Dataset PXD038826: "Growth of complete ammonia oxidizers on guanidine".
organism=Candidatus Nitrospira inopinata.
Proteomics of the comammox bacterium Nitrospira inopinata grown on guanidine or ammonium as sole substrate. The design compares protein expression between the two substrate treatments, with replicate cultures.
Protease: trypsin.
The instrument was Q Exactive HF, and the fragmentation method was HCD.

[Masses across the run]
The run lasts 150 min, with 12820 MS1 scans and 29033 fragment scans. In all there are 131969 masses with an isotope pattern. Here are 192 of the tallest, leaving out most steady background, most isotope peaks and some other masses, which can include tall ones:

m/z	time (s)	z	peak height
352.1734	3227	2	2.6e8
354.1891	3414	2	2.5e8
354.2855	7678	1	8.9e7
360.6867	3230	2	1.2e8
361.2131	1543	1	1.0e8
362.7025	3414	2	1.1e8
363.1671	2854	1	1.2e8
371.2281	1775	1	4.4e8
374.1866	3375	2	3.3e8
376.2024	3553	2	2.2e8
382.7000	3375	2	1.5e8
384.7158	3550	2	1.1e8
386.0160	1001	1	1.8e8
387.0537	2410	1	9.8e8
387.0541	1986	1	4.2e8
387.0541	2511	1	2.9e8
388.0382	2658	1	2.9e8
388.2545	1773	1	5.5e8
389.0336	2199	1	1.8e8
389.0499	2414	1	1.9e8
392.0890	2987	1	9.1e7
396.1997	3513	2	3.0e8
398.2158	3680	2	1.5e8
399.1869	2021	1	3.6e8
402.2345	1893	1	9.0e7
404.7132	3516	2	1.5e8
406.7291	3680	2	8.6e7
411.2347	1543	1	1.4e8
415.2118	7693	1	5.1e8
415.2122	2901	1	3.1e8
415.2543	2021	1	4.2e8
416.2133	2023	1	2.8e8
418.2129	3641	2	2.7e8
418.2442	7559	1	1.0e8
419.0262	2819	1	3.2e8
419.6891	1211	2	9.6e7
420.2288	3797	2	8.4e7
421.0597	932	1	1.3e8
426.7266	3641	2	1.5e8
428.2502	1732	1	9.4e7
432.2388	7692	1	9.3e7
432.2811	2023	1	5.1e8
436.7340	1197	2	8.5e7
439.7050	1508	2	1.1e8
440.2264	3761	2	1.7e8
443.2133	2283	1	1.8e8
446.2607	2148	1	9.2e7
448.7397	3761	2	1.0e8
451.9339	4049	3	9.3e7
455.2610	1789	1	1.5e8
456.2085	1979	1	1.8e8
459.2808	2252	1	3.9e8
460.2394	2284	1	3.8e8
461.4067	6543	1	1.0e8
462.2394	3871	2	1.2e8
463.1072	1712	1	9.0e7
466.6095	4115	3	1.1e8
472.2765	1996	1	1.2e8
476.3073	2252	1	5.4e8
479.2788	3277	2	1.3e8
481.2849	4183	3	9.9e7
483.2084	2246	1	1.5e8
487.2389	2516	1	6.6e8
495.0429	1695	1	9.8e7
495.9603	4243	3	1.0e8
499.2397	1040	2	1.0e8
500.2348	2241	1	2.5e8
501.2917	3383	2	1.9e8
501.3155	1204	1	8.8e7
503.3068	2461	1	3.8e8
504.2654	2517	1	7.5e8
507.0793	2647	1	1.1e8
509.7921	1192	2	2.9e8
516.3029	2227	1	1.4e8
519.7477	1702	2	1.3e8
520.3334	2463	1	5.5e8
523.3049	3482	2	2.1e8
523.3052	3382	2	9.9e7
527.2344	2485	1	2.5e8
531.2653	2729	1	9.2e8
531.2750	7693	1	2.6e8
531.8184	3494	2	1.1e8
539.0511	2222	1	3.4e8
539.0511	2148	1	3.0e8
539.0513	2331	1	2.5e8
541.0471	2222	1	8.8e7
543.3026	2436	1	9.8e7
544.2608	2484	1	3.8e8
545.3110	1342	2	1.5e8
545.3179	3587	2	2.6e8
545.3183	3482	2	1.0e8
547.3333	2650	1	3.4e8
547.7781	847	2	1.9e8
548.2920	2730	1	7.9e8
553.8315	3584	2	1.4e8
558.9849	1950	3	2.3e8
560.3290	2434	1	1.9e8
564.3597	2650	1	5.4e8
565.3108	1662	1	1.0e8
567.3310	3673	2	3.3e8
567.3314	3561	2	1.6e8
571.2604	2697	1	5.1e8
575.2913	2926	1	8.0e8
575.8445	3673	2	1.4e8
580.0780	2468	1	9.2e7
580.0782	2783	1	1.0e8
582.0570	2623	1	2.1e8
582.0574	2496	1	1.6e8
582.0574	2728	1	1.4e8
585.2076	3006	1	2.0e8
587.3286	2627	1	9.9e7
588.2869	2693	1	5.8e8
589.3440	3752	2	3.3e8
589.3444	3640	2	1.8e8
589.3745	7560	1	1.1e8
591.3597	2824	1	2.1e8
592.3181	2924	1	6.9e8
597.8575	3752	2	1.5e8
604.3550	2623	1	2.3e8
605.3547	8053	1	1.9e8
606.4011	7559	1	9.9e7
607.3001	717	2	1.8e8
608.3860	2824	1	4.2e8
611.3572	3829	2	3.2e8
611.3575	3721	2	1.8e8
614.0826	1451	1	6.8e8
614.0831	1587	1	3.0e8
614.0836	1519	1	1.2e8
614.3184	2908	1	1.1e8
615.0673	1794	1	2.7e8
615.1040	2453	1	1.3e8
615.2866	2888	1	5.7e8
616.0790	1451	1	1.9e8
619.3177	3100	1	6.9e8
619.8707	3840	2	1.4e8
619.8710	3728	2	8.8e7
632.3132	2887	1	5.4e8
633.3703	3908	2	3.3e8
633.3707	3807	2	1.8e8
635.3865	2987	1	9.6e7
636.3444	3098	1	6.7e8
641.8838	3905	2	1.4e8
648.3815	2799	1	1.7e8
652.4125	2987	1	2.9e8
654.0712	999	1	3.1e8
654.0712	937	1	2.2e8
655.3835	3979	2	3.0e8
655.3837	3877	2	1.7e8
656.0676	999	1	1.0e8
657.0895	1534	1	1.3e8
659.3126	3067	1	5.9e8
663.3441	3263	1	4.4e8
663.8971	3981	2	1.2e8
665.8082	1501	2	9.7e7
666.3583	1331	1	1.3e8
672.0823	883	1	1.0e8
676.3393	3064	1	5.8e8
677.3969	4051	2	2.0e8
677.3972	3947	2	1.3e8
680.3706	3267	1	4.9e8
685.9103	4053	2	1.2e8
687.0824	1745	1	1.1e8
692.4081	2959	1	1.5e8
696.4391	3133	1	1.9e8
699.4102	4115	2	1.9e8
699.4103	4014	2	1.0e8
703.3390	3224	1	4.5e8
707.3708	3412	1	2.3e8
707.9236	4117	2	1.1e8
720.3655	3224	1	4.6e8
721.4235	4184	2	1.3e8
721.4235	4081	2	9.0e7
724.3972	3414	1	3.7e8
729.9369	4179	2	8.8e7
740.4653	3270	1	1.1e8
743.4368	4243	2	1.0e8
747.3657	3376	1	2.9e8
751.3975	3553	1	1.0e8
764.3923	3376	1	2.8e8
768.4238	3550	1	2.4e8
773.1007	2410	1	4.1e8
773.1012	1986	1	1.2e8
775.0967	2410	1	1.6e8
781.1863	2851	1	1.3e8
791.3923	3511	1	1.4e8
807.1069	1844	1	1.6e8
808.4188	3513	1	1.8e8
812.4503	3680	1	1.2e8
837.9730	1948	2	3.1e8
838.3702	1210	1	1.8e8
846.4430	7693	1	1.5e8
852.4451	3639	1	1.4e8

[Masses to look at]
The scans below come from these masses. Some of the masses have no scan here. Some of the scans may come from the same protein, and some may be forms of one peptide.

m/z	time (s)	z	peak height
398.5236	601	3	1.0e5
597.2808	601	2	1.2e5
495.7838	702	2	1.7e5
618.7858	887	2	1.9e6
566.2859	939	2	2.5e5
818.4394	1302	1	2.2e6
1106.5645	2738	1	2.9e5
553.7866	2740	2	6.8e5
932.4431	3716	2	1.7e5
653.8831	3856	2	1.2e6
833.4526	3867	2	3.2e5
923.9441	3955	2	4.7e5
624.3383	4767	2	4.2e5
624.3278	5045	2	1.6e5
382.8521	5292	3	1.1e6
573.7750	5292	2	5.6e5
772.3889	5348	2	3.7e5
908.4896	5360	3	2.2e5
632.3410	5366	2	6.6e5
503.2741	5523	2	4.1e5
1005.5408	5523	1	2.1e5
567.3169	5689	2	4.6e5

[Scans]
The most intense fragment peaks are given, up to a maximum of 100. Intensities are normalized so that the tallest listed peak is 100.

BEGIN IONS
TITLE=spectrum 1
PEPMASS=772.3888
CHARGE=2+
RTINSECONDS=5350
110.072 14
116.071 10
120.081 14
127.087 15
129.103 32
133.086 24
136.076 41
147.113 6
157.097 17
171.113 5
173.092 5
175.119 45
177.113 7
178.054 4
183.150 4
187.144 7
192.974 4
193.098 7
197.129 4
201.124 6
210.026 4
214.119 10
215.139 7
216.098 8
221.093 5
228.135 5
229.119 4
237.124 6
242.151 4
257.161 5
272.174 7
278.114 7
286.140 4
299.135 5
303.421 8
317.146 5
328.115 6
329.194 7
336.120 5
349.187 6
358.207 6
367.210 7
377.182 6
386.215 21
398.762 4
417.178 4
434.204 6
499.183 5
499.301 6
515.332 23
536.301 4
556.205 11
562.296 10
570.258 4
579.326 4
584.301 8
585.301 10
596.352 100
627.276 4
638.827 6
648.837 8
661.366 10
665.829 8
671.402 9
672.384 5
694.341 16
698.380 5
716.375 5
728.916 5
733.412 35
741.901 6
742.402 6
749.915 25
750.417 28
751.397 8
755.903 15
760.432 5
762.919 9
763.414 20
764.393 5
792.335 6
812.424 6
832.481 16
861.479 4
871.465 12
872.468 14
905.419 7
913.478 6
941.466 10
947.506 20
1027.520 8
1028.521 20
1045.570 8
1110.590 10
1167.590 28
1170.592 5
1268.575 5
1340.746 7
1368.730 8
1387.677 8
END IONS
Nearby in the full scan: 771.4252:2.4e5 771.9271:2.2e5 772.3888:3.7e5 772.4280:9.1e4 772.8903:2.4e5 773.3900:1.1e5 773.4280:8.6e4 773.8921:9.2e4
What it could be:
- [Carbamyl]-IGYGYDVHPLGPGR - 90%
Assignments: 596.352: y(6) | 175.119: y(1) | 136.076: imm(Y) | 733.412: y(7) | 129.103: a(1) | 1167.590: y(11) | 386.215: y(4) | 947.506: y(9) | 157.097: b(1) | 694.341: y(13)^2 | 832.481: y(8) | 110.072: imm(H) | 214.119: b(2) | 1387.677: y(13) | 584.301: y(11)^2 | 665.829: y(12)^2 | 193.098: internal GY-CO | 329.194: y(3) | 367.210: y(7)^2 | 278.114: internal GYG | 377.182: b(3) | 349.187: a(3) | 499.301: y(5) | 434.204: b(4) | 171.113: internal LG | 221.093: internal GY | 336.120: internal GYD | 499.183: internal YGYD | 579.326: y(6)-NH3

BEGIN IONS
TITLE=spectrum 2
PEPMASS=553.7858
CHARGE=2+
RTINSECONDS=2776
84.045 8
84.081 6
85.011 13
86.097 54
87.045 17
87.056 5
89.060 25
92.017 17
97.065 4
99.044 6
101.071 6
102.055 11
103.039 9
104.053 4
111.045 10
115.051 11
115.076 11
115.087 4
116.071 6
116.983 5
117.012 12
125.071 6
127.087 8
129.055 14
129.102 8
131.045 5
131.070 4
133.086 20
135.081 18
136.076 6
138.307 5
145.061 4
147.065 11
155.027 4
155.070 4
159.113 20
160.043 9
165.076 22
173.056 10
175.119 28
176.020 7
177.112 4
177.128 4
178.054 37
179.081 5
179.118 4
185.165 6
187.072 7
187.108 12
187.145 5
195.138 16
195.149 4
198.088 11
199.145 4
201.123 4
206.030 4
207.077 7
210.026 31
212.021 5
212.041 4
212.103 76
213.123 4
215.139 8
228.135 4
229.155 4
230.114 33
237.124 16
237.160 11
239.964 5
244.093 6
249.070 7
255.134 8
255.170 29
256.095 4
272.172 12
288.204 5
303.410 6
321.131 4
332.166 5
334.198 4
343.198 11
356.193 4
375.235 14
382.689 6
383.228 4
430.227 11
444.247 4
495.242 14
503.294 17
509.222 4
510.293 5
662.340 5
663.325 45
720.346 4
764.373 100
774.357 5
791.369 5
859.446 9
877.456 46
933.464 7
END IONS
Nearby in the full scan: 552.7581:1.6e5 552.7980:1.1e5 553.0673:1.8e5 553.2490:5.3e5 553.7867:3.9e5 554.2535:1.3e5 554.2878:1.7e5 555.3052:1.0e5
What it could be:
- [Carbamyl]-SVLTC[Carbamidomethyl]QSIR - 85%
- none of these - 15%
Assignments: 764.373: y(6) | 212.103: b(2)-H2O | 86.097: imm(L/I) | 877.456: y(7) | 663.325: y(5) | 230.114: b(2) | 175.119: y(1) | 503.294: y(4) | 375.235: y(3) | 343.198: b(3) | 430.227: y(7)-H2O^2 | 859.446: y(7)-H2O | 84.045: imm(Q-NH3) | 382.689: y(6)^2 | 101.071: imm(Q) | 288.204: y(2) | 131.045: b(1) | 332.166: y(5)^2 | 444.247: b(4)

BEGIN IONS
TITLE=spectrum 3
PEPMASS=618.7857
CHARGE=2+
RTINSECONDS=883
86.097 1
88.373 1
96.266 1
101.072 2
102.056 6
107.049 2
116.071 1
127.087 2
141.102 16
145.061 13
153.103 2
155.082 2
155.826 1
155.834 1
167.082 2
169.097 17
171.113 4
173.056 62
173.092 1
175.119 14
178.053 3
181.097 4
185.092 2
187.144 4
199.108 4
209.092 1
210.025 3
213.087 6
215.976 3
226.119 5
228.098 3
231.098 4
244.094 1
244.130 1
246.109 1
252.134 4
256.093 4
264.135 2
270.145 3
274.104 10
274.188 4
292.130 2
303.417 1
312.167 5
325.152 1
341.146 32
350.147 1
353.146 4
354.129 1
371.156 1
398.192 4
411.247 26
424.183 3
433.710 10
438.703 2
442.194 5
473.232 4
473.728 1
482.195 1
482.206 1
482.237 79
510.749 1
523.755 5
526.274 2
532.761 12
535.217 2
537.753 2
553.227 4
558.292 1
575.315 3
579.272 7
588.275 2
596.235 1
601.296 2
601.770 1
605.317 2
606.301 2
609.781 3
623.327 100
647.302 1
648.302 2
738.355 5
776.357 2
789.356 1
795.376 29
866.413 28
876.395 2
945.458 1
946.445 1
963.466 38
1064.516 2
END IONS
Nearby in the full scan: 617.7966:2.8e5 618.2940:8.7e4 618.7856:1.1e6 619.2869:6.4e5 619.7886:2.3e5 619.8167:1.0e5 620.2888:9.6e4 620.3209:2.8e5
What it could be:
- [Carbamyl]-ETPAGDPDHVR - 90%
Assignments: 623.327: y(5) | 482.237: y(9)^2 | 173.056: b(1) | 963.466: y(9) | 341.146: internal PAGD | 795.376: y(7) | 866.413: y(8) | 411.247: y(3) | 169.097: internal PA | 141.102: internal PA-CO | 175.119: y(1) | 145.061: a(1) | 532.761: y(10)^2 | 433.710: y(8)^2 | 274.104: b(2) | 102.056: imm(E) | 213.087: internal DP | 312.167: y(5)^2 | 226.119: internal PAG | 738.355: y(6) | 523.755: y(10)-H2O^2 | 442.194: b(4) | 398.192: y(7)^2 | 353.146: b(3)-H2O | 473.232: y(9)-H2O^2 | 274.188: y(2) | 181.097: internal TP-H2O | 171.113: internal TP-CO | 256.093: b(2)-H2O | 252.134: internal TPA-H2O | 199.108: internal TP | 553.227: internal PAGDPD | 424.183: b(4)-H2O | 609.781: precursor-H2O^2 | 270.145: internal TPA | 185.092: internal DP-CO | 606.301: y(5)-NH3 | 605.317: y(5)-H2O | 1064.516: y(10) | 526.274: y(4) | 946.445: y(9)-NH3 | 350.147: internal PDH | 371.156: b(3) | 482.195: b(9)^2 | 246.109: a(2) | 473.728: y(9)-NH3^2 | 945.458: y(9)-H2O | 596.235: b(6)-H2O | 244.094: internal AGD

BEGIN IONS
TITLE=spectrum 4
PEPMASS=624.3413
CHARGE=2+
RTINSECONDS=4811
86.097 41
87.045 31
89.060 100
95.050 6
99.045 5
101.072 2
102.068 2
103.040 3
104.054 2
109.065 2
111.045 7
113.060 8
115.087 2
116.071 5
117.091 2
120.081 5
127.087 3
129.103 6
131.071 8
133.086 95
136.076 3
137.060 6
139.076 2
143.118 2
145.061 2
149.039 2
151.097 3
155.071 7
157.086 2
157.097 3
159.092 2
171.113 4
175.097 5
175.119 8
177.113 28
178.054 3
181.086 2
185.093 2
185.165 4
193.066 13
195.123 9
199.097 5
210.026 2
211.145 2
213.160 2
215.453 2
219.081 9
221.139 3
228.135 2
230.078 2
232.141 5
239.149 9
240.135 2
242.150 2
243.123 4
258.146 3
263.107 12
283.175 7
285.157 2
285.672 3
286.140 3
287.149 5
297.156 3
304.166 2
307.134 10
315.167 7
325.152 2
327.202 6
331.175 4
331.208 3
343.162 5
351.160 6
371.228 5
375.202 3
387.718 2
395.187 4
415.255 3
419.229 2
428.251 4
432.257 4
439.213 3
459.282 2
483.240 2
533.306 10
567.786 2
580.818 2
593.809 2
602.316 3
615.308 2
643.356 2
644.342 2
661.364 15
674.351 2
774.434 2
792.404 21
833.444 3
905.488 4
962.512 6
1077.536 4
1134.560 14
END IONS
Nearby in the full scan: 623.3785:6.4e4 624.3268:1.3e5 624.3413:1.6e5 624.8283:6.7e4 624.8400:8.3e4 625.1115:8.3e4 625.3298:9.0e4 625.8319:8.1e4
What it could be:
- IGN[Deamidated]GLMQTTVGR - 90%
Assignments: 86.097: imm(L/I) | 792.404: y(7) | 661.364: y(6) | 1134.560: y(11) | 533.306: y(5) | 175.119: y(1) | 315.167: a(4) | 962.512: y(9) | 232.141: y(2) | 343.162: b(4) | 1077.536: y(10) | 432.257: y(4) | 171.113: b(2) | 905.488: y(8) | 286.140: b(3) | 258.146: a(3) | 331.208: y(3) | 104.054: imm(M) | 143.118: a(2) | 643.356: y(6)-H2O | 644.342: y(6)-NH3 | 567.786: y(11)^2 | 230.078: internal GN[Deamidated]G | 325.152: b(4)-H2O | 101.072: imm(Q)

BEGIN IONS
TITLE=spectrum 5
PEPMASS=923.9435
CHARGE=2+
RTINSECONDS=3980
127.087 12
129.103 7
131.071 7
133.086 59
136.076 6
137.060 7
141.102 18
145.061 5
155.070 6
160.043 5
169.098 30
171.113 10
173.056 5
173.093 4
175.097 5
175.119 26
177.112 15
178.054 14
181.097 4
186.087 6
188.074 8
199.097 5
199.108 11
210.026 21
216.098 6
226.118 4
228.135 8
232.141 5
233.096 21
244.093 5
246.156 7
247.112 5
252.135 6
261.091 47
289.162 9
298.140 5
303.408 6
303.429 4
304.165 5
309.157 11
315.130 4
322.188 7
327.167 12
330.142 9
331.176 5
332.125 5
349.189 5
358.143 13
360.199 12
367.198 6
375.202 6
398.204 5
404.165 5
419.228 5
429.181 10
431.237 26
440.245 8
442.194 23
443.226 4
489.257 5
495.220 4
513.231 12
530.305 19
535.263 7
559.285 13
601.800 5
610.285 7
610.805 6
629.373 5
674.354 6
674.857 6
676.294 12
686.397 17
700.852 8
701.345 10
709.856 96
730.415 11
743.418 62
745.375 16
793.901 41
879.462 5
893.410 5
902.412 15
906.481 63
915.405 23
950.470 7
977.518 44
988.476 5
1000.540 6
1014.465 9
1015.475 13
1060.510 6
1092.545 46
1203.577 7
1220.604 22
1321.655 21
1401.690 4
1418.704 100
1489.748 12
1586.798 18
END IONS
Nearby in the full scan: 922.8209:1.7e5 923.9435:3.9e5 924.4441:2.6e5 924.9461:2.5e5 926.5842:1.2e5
What it could be:
- MEPAPTQDAYGGVVAANR - 99%
Assignments: 1418.704: y(14) | 709.856: y(14)^2 | 906.481: y(9) | 743.418: y(8) | 261.091: b(2) | 1092.545: y(11) | 977.518: y(10) | 793.901: y(16)^2 | 169.098: internal PA | 431.237: y(4) | 175.119: y(1) | 442.194: internal PTQD | 1220.604: y(12) | 233.096: a(2) | 1321.655: y(13) | 530.305: y(5) | 141.102: internal PA-CO | 1586.798: y(16) | 686.397: y(7) | 745.375: y(15)^2 | 358.143: b(3) | 1489.748: y(15) | 327.167: internal PTQ | 513.231: internal PTQDA | 360.199: y(3) | 676.294: internal PTQDAY | 199.108: internal PT | 309.157: internal PTQ-H2O | 429.181: b(4) | 701.345: y(14)-NH3^2 | 171.113: internal VA | 289.162: y(2) | 700.852: y(14)-H2O^2 | 1203.577: y(12)-NH3 | 610.285: internal PAPTQD | 136.076: imm(Y) | 367.198: internal PAPT | 610.805: y(12)^2 | 216.098: internal QD-CO | 186.087: internal AN | 244.093: internal QD | 398.204: internal APTQ | 601.800: y(12)-H2O^2 | 298.140: internal EPA | 629.373: y(6) | 181.097: internal PT-H2O | 315.130: internal QDA | 1401.690: y(14)-NH3

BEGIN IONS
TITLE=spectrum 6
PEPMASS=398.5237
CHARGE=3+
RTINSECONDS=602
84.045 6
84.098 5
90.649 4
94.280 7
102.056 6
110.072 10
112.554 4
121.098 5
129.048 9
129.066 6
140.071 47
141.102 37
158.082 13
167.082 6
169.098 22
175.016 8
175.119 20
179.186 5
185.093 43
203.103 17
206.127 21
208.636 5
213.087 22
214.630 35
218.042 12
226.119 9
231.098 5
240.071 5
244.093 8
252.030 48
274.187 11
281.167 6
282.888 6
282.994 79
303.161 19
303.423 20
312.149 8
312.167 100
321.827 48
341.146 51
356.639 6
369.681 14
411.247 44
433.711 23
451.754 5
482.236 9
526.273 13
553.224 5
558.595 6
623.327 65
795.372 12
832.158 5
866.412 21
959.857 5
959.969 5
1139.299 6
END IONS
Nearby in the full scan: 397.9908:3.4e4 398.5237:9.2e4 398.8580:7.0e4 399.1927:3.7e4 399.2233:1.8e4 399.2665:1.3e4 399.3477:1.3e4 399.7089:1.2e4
Relative to scan 3, this peptide measures about 43.01 Da lighter. Recurring here: that scan's y(3), y(4), y(5), y(5)^2, y(7), y(8), y(8)^2 and y(9)^2. Moved by the same mass: scan 3's b(2) to 231.098.
What it could be:
- ETPAGDPDHVR - 99%
Assignments: 312.167: y(5)^2 | 623.327: y(5) | 341.146: internal PAGD | 321.827: y(9)^3 | 411.247: y(3) | 141.102: internal PA-CO | 433.711: y(8)^2 | 169.098: internal PA | 213.087: b(2)-H2O | 206.127: y(3)^2 | 866.412: y(8) | 175.119: y(1) | 303.161: y(5)-H2O^2 | 203.103: a(2) | 369.681: y(6)^2 | 526.273: y(4) | 795.372: y(7) | 274.187: y(2) | 110.072: imm(H) | 482.236: y(9)^2 | 226.119: internal PAG | 244.093: internal AGD | 129.066: internal AG | 102.056: a(1) | 84.045: imm(E-H2O) | 553.224: b(6)-H2O | 231.098: b(2)

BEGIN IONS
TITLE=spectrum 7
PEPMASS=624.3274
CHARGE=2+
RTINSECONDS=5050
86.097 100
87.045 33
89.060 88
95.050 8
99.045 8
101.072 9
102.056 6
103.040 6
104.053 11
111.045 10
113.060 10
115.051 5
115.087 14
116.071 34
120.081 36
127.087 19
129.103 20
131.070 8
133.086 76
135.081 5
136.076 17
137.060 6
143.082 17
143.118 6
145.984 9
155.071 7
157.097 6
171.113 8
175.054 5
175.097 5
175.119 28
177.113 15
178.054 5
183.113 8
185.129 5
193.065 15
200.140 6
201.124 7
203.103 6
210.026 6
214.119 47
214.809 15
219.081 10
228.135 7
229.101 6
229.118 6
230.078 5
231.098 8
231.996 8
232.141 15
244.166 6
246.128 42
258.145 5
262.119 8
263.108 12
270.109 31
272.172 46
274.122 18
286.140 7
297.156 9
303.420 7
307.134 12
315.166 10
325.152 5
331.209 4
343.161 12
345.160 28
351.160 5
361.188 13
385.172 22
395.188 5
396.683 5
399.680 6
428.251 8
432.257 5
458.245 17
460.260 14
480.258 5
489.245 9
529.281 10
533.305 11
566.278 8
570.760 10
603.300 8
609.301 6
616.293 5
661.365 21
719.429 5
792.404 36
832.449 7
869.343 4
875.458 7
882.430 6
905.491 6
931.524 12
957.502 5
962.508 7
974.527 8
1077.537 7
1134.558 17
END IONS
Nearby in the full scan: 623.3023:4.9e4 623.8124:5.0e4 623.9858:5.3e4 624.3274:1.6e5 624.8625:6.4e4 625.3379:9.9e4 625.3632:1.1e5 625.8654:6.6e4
Same precursor as scan 4, but 4 min later. Recurring here: that scan's y(4), y(5), y(6), y(7), y(8), y(9), y(10) and y(11).
What it could be:
- IGN[Deamidated]GLMQTTVGR - 99%
Assignments: 86.097: imm(L/I) | 792.404: y(7) | 175.119: y(1) | 661.365: y(6) | 1134.558: y(11) | 232.141: y(2) | 343.161: b(4) | 104.053: imm(M) | 533.305: y(5) | 315.166: a(4) | 101.072: imm(Q) | 171.113: b(2) | 962.508: y(9) | 286.140: b(3) | 1077.537: y(10) | 905.491: y(8) | 143.118: a(2) | 258.145: a(3) | 325.152: b(4)-H2O | 432.257: y(4) | 230.078: internal GN[Deamidated]G | 331.209: y(3)

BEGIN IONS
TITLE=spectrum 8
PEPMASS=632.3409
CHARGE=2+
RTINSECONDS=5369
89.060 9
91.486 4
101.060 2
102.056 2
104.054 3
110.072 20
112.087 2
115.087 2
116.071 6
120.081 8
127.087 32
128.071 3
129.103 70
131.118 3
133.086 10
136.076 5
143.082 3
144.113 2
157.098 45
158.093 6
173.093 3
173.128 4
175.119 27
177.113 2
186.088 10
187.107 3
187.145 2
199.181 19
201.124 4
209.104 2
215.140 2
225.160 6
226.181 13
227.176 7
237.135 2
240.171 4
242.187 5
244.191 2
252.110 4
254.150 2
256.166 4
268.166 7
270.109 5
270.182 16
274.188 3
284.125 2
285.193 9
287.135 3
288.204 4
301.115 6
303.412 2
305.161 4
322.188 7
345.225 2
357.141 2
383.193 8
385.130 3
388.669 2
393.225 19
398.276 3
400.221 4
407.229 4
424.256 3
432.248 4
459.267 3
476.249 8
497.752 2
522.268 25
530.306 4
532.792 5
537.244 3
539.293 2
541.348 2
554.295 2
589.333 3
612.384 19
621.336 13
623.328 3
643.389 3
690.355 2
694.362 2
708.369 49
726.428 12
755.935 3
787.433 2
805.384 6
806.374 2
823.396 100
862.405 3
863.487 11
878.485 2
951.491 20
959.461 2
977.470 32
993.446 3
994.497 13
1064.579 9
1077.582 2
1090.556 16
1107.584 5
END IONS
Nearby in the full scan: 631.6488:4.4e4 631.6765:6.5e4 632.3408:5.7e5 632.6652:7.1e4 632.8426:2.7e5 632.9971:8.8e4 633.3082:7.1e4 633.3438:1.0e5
What it could be:
- NADVHNPGIAVR via the M+1 peak - 80%
- none of these - 20%
Assignments: 175.119: y(1) | 110.072: imm(H) | 612.384: y(6) | 726.428: y(7) | 863.487: y(8) | 186.088: b(2) | 158.093: a(2) | 301.115: b(3) | 432.248: y(8)^2 | 537.244: b(5) | 623.328: precursor-NH3^2 | 274.188: y(2) | 112.087: imm(R-NH3) | 345.225: y(3) | 1077.582: y(10) | 539.293: y(10)^2

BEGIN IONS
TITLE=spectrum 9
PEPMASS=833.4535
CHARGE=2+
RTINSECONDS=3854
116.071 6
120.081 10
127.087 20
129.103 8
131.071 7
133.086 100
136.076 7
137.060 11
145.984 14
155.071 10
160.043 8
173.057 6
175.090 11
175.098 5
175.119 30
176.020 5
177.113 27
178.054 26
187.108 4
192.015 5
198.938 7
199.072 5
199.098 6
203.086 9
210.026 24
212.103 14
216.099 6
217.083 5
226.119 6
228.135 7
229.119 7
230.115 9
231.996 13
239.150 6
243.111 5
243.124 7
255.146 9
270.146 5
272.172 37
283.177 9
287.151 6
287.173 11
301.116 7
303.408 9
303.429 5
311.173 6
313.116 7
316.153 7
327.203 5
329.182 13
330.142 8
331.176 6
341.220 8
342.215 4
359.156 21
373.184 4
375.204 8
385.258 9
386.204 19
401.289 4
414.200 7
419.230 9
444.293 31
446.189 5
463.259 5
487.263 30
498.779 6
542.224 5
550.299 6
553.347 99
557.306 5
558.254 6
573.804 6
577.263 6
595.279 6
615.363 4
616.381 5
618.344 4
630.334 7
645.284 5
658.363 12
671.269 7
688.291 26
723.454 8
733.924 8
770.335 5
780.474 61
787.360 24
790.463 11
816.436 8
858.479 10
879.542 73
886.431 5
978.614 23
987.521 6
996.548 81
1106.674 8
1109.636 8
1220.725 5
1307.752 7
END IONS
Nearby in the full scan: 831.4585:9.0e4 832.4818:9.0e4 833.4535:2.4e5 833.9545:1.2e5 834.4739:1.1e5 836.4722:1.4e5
What it could be:
- [Carbamyl]-SVESNQVVGGIPALPR - 80%
- none of these - 20%
Assignments: 553.347: y(5) | 879.542: y(9) | 780.474: y(8) | 272.172: y(2) | 175.119: y(1) | 688.291: b(6) | 787.360: b(7) | 978.614: y(10) | 359.156: b(3) | 212.103: b(2)-H2O | 385.258: y(3) | 255.146: y(2)-NH3 | 230.115: b(2) | 723.454: y(7) | 330.142: internal SNQ | 1106.674: y(11) | 228.135: internal GGI | 316.153: internal VES | 1307.752: y(13) | 671.269: b(6)-NH3 | 446.189: b(4) | 770.335: b(7)-NH3 | 327.203: internal QVV | 886.431: b(8) | 542.224: b(5)-H2O | 1220.725: y(12)

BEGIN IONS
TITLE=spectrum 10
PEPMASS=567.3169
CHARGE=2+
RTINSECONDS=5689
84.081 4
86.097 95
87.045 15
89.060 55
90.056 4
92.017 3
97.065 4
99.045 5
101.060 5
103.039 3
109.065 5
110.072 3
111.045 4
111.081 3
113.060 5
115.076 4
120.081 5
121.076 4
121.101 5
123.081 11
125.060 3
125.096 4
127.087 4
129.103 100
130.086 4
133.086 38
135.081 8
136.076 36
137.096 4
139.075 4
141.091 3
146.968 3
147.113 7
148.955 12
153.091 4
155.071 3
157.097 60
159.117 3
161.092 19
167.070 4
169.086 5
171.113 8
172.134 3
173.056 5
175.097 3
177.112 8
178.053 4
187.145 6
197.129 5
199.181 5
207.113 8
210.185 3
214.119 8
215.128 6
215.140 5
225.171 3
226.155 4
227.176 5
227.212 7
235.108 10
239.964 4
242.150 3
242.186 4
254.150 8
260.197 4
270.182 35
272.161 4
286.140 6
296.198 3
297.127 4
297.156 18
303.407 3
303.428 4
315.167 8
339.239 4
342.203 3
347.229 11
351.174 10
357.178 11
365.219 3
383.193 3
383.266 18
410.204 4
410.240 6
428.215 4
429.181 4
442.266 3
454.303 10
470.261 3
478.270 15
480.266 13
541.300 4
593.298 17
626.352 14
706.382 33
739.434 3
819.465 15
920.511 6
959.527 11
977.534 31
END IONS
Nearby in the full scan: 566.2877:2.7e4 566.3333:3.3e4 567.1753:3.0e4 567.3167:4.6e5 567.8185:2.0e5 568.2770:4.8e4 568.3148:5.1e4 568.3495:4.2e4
What it could be:
- [Carbamyl]-IGTLLDMSLK - 90%
Assignments: 129.103: a(1) | 86.097: imm(L/I) | 157.097: b(1) | 706.382: y(6) | 977.534: y(9) | 593.298: y(5) | 819.465: y(7) | 478.270: y(4) | 480.266: y(9)-H2O^2 | 347.229: y(3) | 959.527: y(9)-H2O | 254.150: internal GTL-H2O | 315.167: b(3) | 214.119: b(2) | 147.113: y(1) | 187.145: internal TL-CO | 410.240: y(7)^2 | 920.511: y(8) | 215.140: internal TL | 197.129: internal TL-H2O | 199.181: internal LL-CO | 227.176: internal LL | 260.197: y(2) | 242.186: y(2)-H2O | 272.161: internal GTL | 130.086: y(1)-NH3 | 84.081: imm(K-NH3) | 342.203: internal LLD

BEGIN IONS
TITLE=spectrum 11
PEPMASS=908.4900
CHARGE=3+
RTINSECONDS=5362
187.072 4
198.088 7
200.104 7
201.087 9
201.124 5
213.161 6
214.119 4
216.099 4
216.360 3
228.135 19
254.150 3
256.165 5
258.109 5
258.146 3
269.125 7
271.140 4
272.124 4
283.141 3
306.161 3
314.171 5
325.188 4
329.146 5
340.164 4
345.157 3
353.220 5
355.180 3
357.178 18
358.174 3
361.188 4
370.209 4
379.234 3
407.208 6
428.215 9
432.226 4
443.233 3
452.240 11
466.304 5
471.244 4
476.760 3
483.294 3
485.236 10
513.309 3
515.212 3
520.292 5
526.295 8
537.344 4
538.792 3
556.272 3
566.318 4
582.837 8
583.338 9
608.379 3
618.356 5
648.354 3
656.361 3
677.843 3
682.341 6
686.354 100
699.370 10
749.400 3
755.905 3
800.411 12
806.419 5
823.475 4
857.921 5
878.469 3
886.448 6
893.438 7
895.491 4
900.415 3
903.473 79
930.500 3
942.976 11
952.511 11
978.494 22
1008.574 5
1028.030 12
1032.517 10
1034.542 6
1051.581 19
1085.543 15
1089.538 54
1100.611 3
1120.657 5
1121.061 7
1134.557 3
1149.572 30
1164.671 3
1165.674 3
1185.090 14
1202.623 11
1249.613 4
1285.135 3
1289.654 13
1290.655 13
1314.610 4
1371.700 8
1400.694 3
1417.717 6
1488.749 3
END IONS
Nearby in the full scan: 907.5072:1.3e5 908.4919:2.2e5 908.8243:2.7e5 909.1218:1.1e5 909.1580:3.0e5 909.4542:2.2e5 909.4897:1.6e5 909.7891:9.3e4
What it could be:
- [Carbamyl]-LVEKGEPVGVIAAQSIGEPGTQLTMR - 80%
- LVEK[Carbamyl]GEPVGVIAAQSIGEPGTQLTMR - 5%
- none of these - 15%
Assignments, assuming the first: 903.473: y(8) | 1089.538: y(10) | 1051.581: b(10) | 1290.655: y(12)+i | 1289.654: y(12) | 452.240: y(8)^2 | 1202.623: y(11) | 952.511: b(9) | 1032.517: y(9) | 699.370: b(6) | 583.338: b(11)^2+i | 582.837: b(11)^2 | 526.295: b(10)^2 | 407.208: y(3) | 682.341: b(6)-NH3 | 1417.717: y(13) | 886.448: y(8)-NH3 | 618.356: b(12)^2 | 520.292: y(4) | 466.304: internal PVGVI | 806.419: y(7) | 256.165: b(2) | 353.220: internal PVGV | 895.491: b(8) | 537.344: internal PVGVIA | 271.140: internal AAQ | 358.174: internal AAQS | 306.161: y(2) | 1165.674: b(11)+i | 476.760: b(9)^2 | 648.354: y(5) | 1400.694: y(13)-NH3 | 254.150: internal PVG | 513.309: b(4) | 1164.671: b(11) | 878.469: b(8)-NH3 | 749.400: y(6) | 443.233: y(8)-H2O^2 | 1488.749: y(14) | 258.146: internal SIG

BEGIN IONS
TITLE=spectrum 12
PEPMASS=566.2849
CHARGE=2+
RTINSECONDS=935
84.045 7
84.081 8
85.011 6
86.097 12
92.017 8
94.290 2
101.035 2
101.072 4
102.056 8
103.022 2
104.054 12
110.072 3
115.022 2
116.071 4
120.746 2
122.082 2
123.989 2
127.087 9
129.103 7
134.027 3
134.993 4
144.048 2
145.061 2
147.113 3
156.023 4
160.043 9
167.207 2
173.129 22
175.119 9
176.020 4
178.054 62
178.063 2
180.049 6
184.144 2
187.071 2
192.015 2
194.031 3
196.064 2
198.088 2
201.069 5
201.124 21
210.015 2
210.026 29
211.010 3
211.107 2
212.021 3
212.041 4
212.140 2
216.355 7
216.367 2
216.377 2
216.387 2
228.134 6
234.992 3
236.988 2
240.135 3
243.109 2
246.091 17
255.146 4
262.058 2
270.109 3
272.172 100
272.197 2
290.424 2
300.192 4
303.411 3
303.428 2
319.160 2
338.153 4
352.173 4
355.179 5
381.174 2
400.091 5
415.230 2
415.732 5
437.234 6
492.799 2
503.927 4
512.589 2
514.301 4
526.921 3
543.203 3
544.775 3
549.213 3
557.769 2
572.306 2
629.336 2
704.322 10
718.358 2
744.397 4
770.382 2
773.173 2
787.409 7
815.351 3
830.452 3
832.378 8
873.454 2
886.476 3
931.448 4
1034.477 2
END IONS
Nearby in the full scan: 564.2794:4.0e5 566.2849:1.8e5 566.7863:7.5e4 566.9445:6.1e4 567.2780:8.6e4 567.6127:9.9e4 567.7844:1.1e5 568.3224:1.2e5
What it could be:
- MNVGTAK[Carbamyl]DPR - 75%
- none of these - 25%
Assignments: 272.172: y(2) | 246.091: b(2) | 104.054: imm(M) | 175.119: y(1) | 787.409: y(7) | 255.146: y(2)-NH3 | 886.476: y(8) | 629.336: y(5) | 557.769: precursor-NH3^2 | 770.382: y(7)-NH3

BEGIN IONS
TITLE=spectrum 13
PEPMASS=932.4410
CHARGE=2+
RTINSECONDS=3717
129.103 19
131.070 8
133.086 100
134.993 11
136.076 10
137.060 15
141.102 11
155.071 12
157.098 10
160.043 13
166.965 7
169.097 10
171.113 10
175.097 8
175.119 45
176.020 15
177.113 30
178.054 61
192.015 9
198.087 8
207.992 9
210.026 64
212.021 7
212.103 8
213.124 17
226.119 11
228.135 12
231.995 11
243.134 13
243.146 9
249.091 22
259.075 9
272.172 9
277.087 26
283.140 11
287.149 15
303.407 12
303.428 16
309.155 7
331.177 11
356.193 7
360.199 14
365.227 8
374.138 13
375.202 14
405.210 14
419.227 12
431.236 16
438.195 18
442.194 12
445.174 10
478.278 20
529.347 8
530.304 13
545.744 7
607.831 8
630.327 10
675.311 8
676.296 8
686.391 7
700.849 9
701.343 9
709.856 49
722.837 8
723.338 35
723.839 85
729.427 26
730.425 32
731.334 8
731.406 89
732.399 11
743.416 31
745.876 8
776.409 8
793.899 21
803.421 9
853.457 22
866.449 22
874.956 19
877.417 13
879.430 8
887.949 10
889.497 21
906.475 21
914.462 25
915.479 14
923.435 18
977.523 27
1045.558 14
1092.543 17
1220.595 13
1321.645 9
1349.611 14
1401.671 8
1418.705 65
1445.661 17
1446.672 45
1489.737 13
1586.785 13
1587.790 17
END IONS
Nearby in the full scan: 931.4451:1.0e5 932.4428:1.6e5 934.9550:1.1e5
What it could be:
- M[Oxidation]EPAPTQDAYGGVVAANR via the M+1 peak - 99%
Assignments: 1418.705: y(14) | 709.856: y(14)^2 | 175.119: y(1) | 743.416: y(8) | 977.523: y(10) | 277.087: b(2) | 249.091: a(2) | 906.475: y(9) | 793.899: y(16)^2 | 923.435: precursor-NH3^2 | 1587.790: y(16)+i | 1092.543: y(11) | 431.236: y(4) | 360.199: y(3) | 1586.785: y(16) | 374.138: b(3) | 1489.737: y(15) | 530.304: y(5) | 1220.595: y(12) | 442.194: internal PTQD | 136.076: imm(Y) | 445.174: b(4) | 259.075: b(2)-H2O | 1321.645: y(13) | 701.343: y(14)-NH3^2 | 700.849: y(14)-H2O^2 | 676.296: internal PTQDAY | 1401.671: y(14)-NH3 | 356.193: internal VAAN | 686.391: y(7)

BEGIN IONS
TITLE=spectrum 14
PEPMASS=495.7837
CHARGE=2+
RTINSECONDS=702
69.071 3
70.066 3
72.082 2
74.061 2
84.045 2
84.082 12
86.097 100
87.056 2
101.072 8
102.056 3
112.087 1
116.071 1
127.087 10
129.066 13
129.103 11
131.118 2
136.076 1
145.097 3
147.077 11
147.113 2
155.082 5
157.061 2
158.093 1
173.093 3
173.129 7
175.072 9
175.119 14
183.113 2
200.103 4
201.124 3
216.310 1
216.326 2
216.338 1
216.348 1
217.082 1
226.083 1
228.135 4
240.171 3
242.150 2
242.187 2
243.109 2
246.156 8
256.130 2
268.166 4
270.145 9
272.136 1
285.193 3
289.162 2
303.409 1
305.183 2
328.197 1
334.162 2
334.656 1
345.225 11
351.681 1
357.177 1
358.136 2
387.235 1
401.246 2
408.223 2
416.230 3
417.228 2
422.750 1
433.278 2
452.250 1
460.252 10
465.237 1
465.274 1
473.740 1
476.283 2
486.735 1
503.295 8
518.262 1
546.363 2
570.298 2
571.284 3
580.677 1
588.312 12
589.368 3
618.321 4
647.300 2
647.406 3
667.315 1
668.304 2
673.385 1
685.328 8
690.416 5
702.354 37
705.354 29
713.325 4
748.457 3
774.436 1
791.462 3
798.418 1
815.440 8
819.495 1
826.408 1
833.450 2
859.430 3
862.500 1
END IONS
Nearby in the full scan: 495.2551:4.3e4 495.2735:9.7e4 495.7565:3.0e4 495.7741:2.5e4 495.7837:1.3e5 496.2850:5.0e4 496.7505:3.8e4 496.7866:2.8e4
What it could be:
- GAATTIK[Carbamyl]SAK - 75%
- none of these - 25%
Assignments: 86.097: imm(L/I) | 129.066: b(2) | 84.082: imm(K-NH3) | 129.103: y(1)-H2O | 101.072: a(2) | 690.416: y(6) | 200.103: b(3) | 791.462: y(7) | 589.368: y(5) | 201.124: y(2)-NH3 | 305.183: y(3) | 147.113: y(1) | 74.061: imm(T) | 476.283: y(4) | 673.385: y(6)-NH3 | 774.436: y(7)-NH3 | 422.750: y(8)-H2O^2 | 862.500: y(8)

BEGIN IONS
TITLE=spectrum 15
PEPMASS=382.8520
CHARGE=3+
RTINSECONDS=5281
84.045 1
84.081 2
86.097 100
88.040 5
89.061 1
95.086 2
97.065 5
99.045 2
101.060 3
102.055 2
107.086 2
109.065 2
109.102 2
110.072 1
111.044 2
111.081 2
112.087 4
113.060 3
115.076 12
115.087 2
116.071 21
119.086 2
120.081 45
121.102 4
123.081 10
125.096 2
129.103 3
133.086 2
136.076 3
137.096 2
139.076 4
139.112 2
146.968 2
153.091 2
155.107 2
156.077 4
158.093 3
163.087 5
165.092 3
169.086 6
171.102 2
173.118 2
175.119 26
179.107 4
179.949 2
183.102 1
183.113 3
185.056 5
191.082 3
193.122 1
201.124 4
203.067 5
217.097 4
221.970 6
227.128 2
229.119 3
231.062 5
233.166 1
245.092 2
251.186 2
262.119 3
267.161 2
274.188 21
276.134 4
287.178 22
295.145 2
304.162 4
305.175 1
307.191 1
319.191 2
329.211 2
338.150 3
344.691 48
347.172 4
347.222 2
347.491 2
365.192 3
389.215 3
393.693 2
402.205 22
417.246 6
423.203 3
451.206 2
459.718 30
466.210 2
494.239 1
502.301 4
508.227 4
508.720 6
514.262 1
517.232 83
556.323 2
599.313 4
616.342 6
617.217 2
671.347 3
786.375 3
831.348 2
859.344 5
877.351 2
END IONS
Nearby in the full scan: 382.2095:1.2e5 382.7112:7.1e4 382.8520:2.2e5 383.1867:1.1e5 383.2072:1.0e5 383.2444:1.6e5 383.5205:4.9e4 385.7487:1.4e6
What it could be:
- IDDDDRIER - 99%
Assignments: 86.097: imm(L/I) | 517.232: y(8)^2 | 344.691: y(5)^2 | 459.718: y(7)^2 | 175.119: y(1) | 287.178: y(4)^2 | 402.205: y(6)^2 | 508.720: y(8)-NH3^2 | 417.246: y(3) | 203.067: internal DD-CO | 231.062: internal DD | 88.040: imm(D) | 112.087: imm(R-NH3) | 508.227: y(8)-H2O^2 | 304.162: y(2) | 201.124: a(2) | 786.375: y(6)-NH3 | 158.093: y(1)-NH3 | 671.347: y(5)-NH3 | 229.119: b(2) | 451.206: y(7)-NH3^2 | 556.323: y(4)-NH3 | 393.693: y(6)-NH3^2 | 102.055: imm(E) | 514.262: internal DRIE | 84.045: imm(E-H2O)

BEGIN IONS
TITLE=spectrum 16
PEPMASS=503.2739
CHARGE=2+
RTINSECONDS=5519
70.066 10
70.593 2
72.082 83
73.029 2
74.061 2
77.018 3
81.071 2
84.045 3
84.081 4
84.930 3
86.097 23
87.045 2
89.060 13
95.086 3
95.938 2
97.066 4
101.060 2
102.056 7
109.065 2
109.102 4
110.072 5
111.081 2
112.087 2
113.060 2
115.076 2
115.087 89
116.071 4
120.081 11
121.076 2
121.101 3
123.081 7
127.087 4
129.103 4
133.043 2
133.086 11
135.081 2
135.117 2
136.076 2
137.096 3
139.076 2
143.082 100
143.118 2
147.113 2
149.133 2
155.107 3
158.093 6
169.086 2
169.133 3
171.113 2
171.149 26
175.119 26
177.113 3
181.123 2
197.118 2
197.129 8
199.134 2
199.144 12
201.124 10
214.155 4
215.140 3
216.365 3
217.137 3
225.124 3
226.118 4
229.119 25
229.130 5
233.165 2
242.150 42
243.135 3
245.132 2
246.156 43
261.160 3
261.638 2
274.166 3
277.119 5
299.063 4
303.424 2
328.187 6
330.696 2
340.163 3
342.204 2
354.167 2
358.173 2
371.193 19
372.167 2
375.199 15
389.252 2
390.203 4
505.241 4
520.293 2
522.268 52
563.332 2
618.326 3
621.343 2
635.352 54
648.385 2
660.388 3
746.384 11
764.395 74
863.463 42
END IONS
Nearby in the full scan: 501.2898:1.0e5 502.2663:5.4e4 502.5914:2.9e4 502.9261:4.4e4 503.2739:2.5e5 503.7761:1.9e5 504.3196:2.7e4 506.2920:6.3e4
What it could be:
- [Carbamyl]-VVELFEAR - 90%
Assignments: 143.082: b(1) | 115.087: a(1) | 72.082: imm(V) | 764.395: y(6) | 635.352: y(5) | 522.268: y(4) | 246.156: y(2) | 242.150: b(2) | 863.463: y(7) | 175.119: y(1) | 229.119: internal VE | 86.097: imm(L/I) | 371.193: b(3) | 375.199: y(3) | 120.081: imm(F) | 746.384: y(6)-H2O | 201.124: internal VE-CO | 102.056: imm(E) | 158.093: y(1)-NH3 | 229.130: y(2)-NH3 | 277.119: internal FE | 214.155: a(2) | 505.241: y(4)-NH3 | 390.203: internal ELF | 215.140: internal EL-CO | 243.135: internal EL | 225.124: internal EL-H2O | 84.045: imm(E-H2O) | 261.160: internal LF | 618.326: y(5)-NH3 | 261.638: y(4)^2 | 358.173: y(3)-NH3 | 342.204: internal VEL | 112.087: imm(R-NH3) | 233.165: internal LF-CO

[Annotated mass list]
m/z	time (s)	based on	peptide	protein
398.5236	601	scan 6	ETPAGDPDHVR	CRISPR type III-B/RAMP module RAMP protein Cmr6 (A0A0S4KRP8)
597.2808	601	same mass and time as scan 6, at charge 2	ETPAGDPDHVR	CRISPR type III-B/RAMP module RAMP protein Cmr6 (A0A0S4KRP8)
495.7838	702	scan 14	GAATTIK[Carbamyl]SAK (uncertain)	rpoC, if the peptide is right
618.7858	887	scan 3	[Carbamyl]-ETPAGDPDHVR	CRISPR type III-B/RAMP module RAMP protein Cmr6 (A0A0S4KRP8)
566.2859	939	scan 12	MNVGTAK[Carbamyl]DPR (uncertain)	CRISPR type III-B/RAMP module RAMP protein Cmr6 (A0A0S4KRP8), if the peptide is right
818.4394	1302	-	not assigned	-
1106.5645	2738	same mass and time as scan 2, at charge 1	[Carbamyl]-SVLTC[Carbamidomethyl]QSIR	rpoC
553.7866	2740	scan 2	[Carbamyl]-SVLTC[Carbamidomethyl]QSIR	rpoC
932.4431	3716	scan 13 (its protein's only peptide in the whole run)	M[Oxidation]EPAPTQDAYGGVVAANR via the M+1 peak	Putative ABC-type transport system, auxiliary component (A0A0S4KR38) (rests on one peptide)
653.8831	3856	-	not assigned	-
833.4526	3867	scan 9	[Carbamyl]-SVESNQVVGGIPALPR (uncertain)	lpxD, if the peptide is right
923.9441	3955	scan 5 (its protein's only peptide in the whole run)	MEPAPTQDAYGGVVAANR	Putative ABC-type transport system, auxiliary component (A0A0S4KR38) (rests on one peptide)
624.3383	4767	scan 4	IGN[Deamidated]GLMQTTVGR	rpoC
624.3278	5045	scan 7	IGN[Deamidated]GLMQTTVGR	rpoC
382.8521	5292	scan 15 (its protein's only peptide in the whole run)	IDDDDRIER	Uncharacterized protein (A0A0S4KRT9) (rests on one peptide)
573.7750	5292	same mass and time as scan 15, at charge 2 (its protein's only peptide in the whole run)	IDDDDRIER	Uncharacterized protein (A0A0S4KRT9) (rests on one peptide)
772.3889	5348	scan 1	[Carbamyl]-IGYGYDVHPLGPGR	ispF
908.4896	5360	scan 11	[Carbamyl]-LVEKGEPVGVIAAQSIGEPGTQLTMR (site uncertain)	rpoC
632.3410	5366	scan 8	NADVHNPGIAVR via the M+1 peak (uncertain)	rpoC, if the peptide is right
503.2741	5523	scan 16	[Carbamyl]-VVELFEAR	rpoC
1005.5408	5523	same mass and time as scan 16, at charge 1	[Carbamyl]-VVELFEAR	rpoC
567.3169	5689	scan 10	[Carbamyl]-IGTLLDMSLK	rpoC

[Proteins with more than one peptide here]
- Scans 2, 4, 7, 10, 11 and 16: 5 peptides of DNA-directed RNA polymerase subunit beta' (rpoC, A0A0S4KU45, Candidatus Nitrospira). These scans cover residues 124-133, 553-564, 866-874, 890-915 and 1131-1138 of its 1395 residues. Scans 8 and 14 may belong here too.